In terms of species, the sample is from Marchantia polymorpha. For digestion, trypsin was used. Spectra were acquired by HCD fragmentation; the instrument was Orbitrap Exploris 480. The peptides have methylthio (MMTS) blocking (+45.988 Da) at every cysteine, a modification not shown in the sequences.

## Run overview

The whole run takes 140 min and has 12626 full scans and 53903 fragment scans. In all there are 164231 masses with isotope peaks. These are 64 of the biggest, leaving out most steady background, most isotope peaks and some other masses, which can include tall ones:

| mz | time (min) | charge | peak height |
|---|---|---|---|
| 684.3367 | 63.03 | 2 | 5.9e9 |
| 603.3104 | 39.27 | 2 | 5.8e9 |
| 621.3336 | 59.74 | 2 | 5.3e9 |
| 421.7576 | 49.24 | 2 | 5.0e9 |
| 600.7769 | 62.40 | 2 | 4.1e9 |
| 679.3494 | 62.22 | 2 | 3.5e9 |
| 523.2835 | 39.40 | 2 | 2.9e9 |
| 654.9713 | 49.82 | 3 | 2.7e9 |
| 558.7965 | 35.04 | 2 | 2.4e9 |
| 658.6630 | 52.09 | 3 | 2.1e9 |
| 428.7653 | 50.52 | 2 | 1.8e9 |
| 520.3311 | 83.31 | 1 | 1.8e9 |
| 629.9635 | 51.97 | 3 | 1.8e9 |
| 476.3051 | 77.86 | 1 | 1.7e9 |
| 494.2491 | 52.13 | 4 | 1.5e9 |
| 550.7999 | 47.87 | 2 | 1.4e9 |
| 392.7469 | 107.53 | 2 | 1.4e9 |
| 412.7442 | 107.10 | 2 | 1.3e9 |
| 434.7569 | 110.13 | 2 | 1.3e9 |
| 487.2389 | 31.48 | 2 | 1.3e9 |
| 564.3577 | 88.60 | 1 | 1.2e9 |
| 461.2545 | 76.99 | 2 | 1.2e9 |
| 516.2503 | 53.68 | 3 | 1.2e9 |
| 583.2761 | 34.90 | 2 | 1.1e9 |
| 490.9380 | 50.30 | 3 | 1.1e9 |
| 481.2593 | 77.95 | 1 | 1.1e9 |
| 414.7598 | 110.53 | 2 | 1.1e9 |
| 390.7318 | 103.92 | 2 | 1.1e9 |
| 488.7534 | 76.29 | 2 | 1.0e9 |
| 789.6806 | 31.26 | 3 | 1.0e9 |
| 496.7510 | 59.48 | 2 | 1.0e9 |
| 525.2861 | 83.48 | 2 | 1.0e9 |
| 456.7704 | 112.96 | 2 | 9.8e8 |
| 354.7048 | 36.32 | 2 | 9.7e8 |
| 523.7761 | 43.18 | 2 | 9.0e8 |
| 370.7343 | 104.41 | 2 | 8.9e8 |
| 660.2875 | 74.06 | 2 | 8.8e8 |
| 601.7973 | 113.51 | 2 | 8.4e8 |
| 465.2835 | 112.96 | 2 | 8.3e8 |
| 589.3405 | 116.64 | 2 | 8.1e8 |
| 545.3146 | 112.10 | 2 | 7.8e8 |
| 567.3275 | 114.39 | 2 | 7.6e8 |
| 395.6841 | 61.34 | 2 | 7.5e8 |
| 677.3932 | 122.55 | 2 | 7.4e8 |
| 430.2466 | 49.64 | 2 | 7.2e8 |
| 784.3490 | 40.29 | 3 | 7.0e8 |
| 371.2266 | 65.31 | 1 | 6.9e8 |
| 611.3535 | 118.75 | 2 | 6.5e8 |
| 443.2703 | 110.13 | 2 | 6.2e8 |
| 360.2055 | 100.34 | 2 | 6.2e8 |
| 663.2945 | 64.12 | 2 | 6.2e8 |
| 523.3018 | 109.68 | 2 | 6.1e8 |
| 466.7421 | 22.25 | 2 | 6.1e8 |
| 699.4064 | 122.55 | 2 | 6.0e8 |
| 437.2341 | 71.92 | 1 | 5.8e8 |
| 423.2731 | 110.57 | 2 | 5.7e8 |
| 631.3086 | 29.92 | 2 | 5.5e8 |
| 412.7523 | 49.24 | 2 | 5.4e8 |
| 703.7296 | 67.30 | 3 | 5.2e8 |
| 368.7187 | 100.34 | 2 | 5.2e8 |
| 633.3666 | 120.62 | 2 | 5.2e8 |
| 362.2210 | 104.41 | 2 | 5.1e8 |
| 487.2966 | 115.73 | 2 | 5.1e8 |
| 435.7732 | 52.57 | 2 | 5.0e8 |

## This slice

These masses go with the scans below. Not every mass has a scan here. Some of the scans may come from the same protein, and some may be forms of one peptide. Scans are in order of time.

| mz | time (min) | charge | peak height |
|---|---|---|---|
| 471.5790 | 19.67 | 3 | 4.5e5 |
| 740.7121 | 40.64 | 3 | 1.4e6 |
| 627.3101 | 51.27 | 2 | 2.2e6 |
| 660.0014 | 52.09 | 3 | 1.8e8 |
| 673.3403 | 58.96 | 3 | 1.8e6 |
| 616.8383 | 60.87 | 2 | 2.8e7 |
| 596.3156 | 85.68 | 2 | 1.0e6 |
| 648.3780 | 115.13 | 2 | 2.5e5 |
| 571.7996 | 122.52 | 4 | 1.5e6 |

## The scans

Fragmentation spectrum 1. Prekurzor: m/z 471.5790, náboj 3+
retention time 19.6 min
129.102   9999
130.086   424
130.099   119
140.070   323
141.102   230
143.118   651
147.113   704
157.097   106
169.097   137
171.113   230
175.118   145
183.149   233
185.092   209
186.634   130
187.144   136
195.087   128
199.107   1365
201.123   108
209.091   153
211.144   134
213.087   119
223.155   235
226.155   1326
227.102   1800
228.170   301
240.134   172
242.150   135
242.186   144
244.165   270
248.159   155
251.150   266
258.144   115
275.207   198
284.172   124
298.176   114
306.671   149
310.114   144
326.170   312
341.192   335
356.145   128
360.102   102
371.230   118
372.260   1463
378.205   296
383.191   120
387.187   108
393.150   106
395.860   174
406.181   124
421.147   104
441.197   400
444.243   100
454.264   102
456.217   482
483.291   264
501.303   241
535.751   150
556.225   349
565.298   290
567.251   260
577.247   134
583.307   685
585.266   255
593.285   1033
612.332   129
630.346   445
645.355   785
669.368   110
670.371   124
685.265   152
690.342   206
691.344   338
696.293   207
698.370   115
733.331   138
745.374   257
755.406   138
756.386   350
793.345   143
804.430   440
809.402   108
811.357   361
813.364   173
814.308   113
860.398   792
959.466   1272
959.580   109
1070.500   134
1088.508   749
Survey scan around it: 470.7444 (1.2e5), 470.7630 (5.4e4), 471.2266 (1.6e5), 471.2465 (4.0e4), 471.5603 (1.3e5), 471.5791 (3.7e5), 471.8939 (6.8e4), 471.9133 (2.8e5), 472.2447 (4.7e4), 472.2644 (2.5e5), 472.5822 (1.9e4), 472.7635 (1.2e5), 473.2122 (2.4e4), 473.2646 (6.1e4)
Assignments:
- y_1-18, 129.102
- y_1-17, 130.086
- y_1, 147.113
- y_3^2, 186.634
- b_2-17, 211.144
- b_2, 228.170
- y_4-18^2, 242.150
- y_2, 275.207
- y_5-18^2, 306.671
- b_6-17^2, 326.170
- int(EEP), 356.145
- int(DDE), 360.102
- y_3, 372.260
- b_7-18^2, 383.191
- y_10^3, 395.860
- int(PEVD), 441.197
- b_4, 454.264
- y_4-18, 483.291
- y_4, 501.303
- y_9-18^2, 535.751
- int(PEVDD), 556.225
- y_10^2, 593.285
- y_5-18, 612.332
- y_5, 630.346
- int(PEVDDE), 685.265
- y_6, 745.374
- y_7, 860.398
- y_8, 959.466
- y_9-18, 1070.500
- y_9, 1088.508
Likeliest peptide: VKPEVDDEEPKK
ID confidence: 99%
Also possible: none

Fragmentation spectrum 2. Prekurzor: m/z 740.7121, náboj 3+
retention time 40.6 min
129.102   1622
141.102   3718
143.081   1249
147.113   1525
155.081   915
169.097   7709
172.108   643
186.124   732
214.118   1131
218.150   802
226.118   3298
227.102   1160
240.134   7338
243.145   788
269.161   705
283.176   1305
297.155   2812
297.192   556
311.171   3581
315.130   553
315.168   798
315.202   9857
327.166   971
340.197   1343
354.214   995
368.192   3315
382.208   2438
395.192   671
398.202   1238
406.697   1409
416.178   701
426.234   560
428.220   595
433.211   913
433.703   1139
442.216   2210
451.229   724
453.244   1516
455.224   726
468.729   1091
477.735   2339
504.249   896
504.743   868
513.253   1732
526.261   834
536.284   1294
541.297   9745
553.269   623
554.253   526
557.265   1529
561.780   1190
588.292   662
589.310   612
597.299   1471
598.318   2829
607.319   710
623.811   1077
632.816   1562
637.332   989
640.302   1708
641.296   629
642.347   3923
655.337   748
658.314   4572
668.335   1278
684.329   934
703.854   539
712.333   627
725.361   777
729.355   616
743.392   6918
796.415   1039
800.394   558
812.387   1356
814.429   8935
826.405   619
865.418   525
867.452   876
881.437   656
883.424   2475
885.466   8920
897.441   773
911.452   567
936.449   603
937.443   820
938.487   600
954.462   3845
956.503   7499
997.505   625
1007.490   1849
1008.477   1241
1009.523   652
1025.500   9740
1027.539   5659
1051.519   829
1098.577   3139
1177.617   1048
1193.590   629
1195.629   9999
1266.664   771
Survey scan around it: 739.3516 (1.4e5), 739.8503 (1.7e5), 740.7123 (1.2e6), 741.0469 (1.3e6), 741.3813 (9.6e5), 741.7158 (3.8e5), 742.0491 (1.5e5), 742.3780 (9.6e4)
Assignments:
- y_1-18, 129.102
- int(AP-28), 141.102
- int(AA), 143.081
- y_1, 147.113
- int(PG), 155.081
- int(AP), 169.097
- int(AAA), 214.118
- y_2, 218.150
- b_2-17, 226.118
- int(PE), 227.102
- int(AAP), 240.134
- b_2, 243.145
- int(PGAA), 297.155
- y_3-18, 297.192
- int(AAAP), 311.171
- int(DAQ), 315.130
- int(KDA), 315.168
- y_3, 315.202
- int(QTP), 327.166
- int(PGAAA), 368.192
- int(PAAAA), 382.208
- int(PEPA), 395.192
- int(AQTP), 398.202
- b_8^2, 406.697
- int(DAQT), 416.178
- y_4-18, 426.234
- b_9-18^2, 433.211
- b_9-17^2, 433.703
- b_9^2, 442.216
- int(PAAAAA), 453.244
- b_10-18^2, 468.729
- b_10^2, 477.735
- b_11-18^2, 504.249
- b_11-17^2, 504.743
- b_11^2, 513.253
- y_5, 541.297
- b_12-17^2, 553.269
- b_5, 557.265
- b_12^2, 561.780
- b_13-18^2, 588.292
- y_13-18^2, 589.310
- b_13^2, 597.299
- y_13^2, 598.318
- b_14-18^2, 623.811
- b_14^2, 632.816
- b_6-18, 640.302
- y_6, 642.347
- b_6, 658.314
- b_15^2, 668.335
- b_16^2, 703.854
- y_7, 743.392
- y_8-18, 796.415
- b_8, 812.387
- y_8, 814.429
- b_9-18, 865.418
- y_9-18, 867.452
- b_9, 883.424
- y_9, 885.466
- b_10-18, 936.449
- b_10-17, 937.443
- y_10-18, 938.487
- b_10, 954.462
- y_10, 956.503
- a_11, 997.505
- b_11-18, 1007.490
- b_11-17, 1008.477
- y_11-18, 1009.523
- b_11, 1025.500
- y_11, 1027.539
- y_12, 1098.577
- y_13-18, 1177.617
- b_13, 1193.590
- y_13, 1195.629
- y_14, 1266.664
Likeliest peptide: NKDAQTPGAAAPAAAAATTPEPAK
ID confidence: 99%
Also possible: none

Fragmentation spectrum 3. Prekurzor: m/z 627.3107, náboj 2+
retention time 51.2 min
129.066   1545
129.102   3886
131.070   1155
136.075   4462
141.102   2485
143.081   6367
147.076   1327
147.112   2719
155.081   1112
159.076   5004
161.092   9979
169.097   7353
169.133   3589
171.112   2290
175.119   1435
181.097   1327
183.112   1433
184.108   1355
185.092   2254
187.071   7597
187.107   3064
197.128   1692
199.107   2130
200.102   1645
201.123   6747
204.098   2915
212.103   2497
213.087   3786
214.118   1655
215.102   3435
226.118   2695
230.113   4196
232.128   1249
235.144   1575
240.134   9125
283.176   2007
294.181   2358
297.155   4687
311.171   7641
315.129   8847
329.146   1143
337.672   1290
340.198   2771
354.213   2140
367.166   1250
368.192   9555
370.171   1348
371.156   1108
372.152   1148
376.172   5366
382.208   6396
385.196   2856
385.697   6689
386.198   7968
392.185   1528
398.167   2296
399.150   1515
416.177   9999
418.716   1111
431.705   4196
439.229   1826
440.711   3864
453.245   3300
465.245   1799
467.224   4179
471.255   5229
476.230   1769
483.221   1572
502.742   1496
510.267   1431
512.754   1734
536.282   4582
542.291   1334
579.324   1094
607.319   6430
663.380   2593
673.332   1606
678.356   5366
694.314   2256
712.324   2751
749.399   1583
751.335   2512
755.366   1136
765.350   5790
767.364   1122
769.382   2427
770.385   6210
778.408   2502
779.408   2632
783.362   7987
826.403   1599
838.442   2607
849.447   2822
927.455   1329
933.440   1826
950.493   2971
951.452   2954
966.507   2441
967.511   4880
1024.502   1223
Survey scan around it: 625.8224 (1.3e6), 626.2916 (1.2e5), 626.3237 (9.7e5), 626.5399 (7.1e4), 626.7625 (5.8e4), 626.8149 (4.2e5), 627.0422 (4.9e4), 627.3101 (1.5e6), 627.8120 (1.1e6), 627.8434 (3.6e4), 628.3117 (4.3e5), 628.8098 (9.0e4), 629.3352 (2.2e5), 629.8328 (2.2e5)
Assignments:
- y_2-18, 143.081
- a_2, 159.076
- y_2, 161.092
- b_2, 187.071
- int(GAA), 200.102
- y_3-18, 214.118
- int(PGA), 226.118
- y_3, 232.128
- int(AAP), 240.134
- int(PGAA), 297.155
- int(AAAP), 311.171
- b_3, 315.129
- int(PGAAA), 368.192
- int(PAAAA), 382.208
- b_4-18, 398.167
- b_4-17, 399.150
- b_4, 416.177
- int(PGAAAP), 465.245
- y_6, 471.255
- y_7, 542.291
- b_8-18, 694.314
- b_8, 712.324
- a_9, 755.366
- b_9-18, 765.350
- b_9, 783.362
- y_11, 838.442
- b_11-18, 933.440
- b_11, 951.452
Likeliest peptide: DAQTPGAAAPAAAAA
ID confidence: 99%
Also possible: none

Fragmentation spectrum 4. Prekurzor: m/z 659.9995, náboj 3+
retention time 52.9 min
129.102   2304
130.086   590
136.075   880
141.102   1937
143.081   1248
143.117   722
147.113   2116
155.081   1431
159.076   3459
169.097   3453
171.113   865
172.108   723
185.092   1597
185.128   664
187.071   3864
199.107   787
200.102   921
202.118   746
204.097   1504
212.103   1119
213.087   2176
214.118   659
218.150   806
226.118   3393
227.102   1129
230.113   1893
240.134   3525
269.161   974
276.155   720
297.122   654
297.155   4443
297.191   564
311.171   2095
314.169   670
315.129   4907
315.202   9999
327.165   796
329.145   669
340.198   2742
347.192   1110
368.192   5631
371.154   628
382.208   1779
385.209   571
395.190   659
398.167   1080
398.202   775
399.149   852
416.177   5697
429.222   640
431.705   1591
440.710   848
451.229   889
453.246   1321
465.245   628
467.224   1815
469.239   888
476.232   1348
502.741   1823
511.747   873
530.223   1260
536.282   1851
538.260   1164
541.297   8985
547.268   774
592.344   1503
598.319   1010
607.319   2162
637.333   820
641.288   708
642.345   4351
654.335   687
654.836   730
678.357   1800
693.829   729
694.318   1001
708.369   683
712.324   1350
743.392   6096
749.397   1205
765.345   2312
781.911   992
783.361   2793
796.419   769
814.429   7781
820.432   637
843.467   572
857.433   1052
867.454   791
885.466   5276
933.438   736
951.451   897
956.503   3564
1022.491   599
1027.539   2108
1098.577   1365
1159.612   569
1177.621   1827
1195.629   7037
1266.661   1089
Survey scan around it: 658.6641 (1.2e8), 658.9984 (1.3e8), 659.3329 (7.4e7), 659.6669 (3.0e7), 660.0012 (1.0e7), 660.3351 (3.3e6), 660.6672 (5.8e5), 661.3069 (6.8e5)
Relative to scan 2, this peptide measures about 242.14 Da lighter. Shared peaks include that scan's y_8, y_9, y_10, y_11, y_12, y_13, y_13^2 and y_14. Shifted by that mass: scan 2's b_5 to 315.129 (b_3 here), b_6 to 416.177 (b_4 here), b_9 to 641.288 (b_7 here), b_10 to 712.324 (b_8 here), b_11 to 783.361 (b_9 here).
Assignments:
- y_1-18, 129.102
- y_1-17, 130.086
- int(AP-28), 141.102
- int(AA), 143.081
- y_1, 147.113
- int(PG), 155.081
- a_2, 159.076
- int(AP), 169.097
- int(TP-28), 171.113
- int(AQ-28), 172.108
- b_2, 187.071
- int(TP), 199.107
- int(AQ), 200.102
- int(QT-28), 202.118
- int(QT-18), 212.103
- int(AAA), 214.118
- y_2, 218.150
- int(PGA), 226.118
- int(PE), 227.102
- int(QT), 230.113
- int(AAP), 240.134
- b_3-18, 297.122
- int(PGAA), 297.155
- y_3-18, 297.191
- int(AAAP), 311.171
- b_3, 315.129
- y_3, 315.202
- int(QTP), 327.165
- int(PGAAA), 368.192
- int(PAAAA), 382.208
- int(PEPA), 395.190
- b_4-18, 398.167
- int(AQTP), 398.202
- b_4-17, 399.149
- b_4, 416.177
- int(PAAAAA), 453.246
- int(PGAAAP), 465.245
- y_5, 541.297
- y_13^2, 598.319
- b_7, 641.288
- y_6, 642.345
- b_8-18, 694.318
- b_8, 712.324
- y_7, 743.392
- b_9-18, 765.345
- y_18^2, 781.911
- b_9, 783.361
- y_8-18, 796.419
- y_8, 814.429
- y_9-18, 867.454
- y_9, 885.466
- b_11-18, 933.438
- b_11, 951.451
- y_10, 956.503
- b_12, 1022.491
- y_11, 1027.539
- y_12, 1098.577
- y_13-18, 1177.621
- y_13, 1195.629
- y_14, 1266.661
Likeliest peptide: DAQTPGAAAPAAAAATTPEPAK
ID confidence: 99%
Also possible: none

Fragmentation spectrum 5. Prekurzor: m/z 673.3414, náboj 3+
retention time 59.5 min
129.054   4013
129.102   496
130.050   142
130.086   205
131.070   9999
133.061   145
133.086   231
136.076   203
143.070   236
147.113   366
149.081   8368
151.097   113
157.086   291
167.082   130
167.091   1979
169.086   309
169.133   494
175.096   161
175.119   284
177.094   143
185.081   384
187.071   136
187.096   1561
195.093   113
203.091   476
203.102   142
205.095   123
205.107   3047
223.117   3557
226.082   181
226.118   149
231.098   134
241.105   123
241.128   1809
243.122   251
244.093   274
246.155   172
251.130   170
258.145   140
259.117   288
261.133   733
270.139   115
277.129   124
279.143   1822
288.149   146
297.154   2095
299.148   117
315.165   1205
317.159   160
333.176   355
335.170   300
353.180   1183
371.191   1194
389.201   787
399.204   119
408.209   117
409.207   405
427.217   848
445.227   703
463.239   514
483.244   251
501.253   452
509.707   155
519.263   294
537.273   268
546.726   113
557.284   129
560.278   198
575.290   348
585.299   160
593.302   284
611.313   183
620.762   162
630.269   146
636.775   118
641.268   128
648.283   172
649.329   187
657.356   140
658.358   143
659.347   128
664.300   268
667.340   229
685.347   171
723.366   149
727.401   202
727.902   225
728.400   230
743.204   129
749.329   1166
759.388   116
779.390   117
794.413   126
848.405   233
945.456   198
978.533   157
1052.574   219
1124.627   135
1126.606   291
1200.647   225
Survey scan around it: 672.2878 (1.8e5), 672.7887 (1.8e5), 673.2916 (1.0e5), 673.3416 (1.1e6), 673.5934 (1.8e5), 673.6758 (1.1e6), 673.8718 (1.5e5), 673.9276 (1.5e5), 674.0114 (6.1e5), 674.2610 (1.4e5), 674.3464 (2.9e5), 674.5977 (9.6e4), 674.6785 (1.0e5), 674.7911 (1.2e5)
Assignments: no assignments
Likeliest peptide: none found

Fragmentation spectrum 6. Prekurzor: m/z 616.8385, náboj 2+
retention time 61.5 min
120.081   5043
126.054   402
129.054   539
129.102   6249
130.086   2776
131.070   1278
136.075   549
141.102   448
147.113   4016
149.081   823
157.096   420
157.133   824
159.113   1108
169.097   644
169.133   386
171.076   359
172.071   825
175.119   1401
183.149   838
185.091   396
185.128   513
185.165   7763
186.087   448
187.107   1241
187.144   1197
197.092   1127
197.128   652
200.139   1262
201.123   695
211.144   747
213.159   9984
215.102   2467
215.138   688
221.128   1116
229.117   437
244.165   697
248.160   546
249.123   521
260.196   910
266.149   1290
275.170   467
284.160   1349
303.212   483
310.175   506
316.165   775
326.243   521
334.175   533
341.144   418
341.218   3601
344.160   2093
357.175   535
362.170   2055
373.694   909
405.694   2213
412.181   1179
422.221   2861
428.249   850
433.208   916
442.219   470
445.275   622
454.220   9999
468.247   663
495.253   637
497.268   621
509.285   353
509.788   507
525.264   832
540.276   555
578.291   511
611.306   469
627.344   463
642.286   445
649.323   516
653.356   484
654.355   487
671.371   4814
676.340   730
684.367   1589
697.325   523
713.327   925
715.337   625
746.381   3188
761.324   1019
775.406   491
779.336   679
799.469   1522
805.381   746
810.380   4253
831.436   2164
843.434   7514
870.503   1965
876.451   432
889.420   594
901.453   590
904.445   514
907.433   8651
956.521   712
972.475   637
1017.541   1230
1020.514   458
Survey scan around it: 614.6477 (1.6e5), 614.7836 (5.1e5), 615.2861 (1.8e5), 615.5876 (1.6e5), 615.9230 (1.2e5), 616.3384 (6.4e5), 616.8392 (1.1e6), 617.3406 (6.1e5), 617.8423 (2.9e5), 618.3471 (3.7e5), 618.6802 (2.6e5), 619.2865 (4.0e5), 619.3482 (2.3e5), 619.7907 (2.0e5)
Assignments:
- y_1-18, 129.102
- y_1-17, 130.086
- imm. Y, 136.075
- y_1, 147.113
- a_2, 185.165
- y_2-18, 200.139
- y_2-17, 201.123
- b_2, 213.159
- int(PPA), 266.149
- y_3, 275.170
- b_3, 326.243
- y_8-64^2, 373.694
- y_8^2, 405.694
- y_9-64^2, 422.221
- y_9^2, 454.220
- y_5, 495.253
- y_6-64, 578.291
- y_6, 642.286
- y_7, 713.327
- y_8-64, 746.381
- y_8, 810.380
- y_9-64, 843.434
- y_9, 907.433
- y_10-64, 956.521
- y_10, 1020.514
Likeliest peptide: LVIPPAM(+15.99)GYGAK
ID confidence: 99%
Also possible: none

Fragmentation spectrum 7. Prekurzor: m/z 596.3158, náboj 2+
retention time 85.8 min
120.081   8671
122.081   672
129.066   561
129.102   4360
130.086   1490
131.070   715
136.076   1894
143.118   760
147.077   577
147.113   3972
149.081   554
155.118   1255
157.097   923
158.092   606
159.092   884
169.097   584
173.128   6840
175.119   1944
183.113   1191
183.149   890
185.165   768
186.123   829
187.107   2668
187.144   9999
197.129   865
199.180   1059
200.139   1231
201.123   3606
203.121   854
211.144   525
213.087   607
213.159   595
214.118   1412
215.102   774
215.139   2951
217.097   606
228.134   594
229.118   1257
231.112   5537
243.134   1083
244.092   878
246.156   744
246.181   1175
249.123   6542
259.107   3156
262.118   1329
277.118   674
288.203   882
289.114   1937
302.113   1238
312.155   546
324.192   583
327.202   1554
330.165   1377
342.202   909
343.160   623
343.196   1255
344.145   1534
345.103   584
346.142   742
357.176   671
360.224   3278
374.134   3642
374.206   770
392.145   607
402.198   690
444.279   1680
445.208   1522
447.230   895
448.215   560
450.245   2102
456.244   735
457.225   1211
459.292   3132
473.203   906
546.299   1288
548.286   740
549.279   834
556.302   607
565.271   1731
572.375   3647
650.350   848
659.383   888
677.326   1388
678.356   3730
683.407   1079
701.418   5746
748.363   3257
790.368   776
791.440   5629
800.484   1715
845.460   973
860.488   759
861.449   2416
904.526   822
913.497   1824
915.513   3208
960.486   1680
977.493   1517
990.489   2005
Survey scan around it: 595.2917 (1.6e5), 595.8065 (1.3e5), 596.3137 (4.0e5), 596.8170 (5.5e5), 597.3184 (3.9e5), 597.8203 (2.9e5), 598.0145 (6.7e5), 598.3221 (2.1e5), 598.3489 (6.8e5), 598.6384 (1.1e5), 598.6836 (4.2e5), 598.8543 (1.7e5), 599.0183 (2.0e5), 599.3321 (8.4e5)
Assignments:
- imm. F, 120.081
- y_1-18, 129.102
- y_1-17, 130.086
- y_1, 147.113
- y_2, 246.181
- a_2, 249.123
- b_2-18, 259.107
- b_2, 277.118
- int(VEL-18), 324.192
- int(LVN), 327.202
- int(VEL), 342.202
- y_3-17, 343.196
- int(DVE), 344.145
- y_3, 360.224
- b_3-18, 374.134
- b_3, 392.145
- int(ELVN), 456.244
- int(DVEL), 457.225
- y_4, 459.292
- b_4-18, 473.203
- y_5, 572.375
- y_6-18, 683.407
- y_6, 701.418
- y_7, 800.484
- y_8, 915.513
Likeliest peptide: EFDVELVNVK
ID confidence: 99%
Also possible: none

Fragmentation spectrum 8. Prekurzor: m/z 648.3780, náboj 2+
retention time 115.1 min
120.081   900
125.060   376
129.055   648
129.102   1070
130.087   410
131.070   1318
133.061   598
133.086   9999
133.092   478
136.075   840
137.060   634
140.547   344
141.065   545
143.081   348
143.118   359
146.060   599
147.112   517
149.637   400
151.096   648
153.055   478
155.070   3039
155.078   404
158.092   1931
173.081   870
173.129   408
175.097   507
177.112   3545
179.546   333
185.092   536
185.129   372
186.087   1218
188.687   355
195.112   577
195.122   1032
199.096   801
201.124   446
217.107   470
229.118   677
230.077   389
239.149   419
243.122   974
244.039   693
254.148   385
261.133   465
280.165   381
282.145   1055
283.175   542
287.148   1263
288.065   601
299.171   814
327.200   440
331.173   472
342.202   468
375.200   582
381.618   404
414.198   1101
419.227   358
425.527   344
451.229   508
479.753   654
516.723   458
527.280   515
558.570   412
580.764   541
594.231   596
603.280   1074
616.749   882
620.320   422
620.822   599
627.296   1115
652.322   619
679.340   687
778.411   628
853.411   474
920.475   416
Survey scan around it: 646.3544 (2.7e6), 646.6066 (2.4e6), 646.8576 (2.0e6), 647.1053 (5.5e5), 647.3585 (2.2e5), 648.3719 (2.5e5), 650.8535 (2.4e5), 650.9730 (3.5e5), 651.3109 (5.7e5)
Assignments: no assignments
Likeliest peptide: no reliable match

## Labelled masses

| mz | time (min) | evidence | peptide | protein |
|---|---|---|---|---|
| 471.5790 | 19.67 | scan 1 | VKPEVDDEEPKK | Cyclin-like domain-containing protein (A0A176WRD5) |
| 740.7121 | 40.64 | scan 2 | NKDAQTPGAAAPAAAAATTPEPAK | FK506-binding protein (A0AAF6BJJ2) |
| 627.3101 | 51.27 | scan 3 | DAQTPGAAAPAAAAA | FK506-binding protein (A0AAF6BJJ2) |
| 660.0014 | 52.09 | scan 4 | DAQTPGAAAPAAAAATTPEPAK | FK506-binding protein (A0AAF6BJJ2) |
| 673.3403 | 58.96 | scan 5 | unlabelled | - |
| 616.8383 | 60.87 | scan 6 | LVIPPAM(+15.99)GYGAK | FK506-binding protein (A0AAF6BJJ2) |
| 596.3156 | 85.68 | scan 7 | EFDVELVNVK | FK506-binding protein (A0AAF6BJJ2) |
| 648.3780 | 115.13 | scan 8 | unlabelled | - |
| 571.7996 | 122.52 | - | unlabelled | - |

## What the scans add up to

- Scans 2, 3, 4, 6 and 7: 5 peptides of FK506-binding protein (Mp_5g18010, A0AAF6BJJ2). These scans cover residues 264-287, 414-425 and 438-447 of its 447 residues.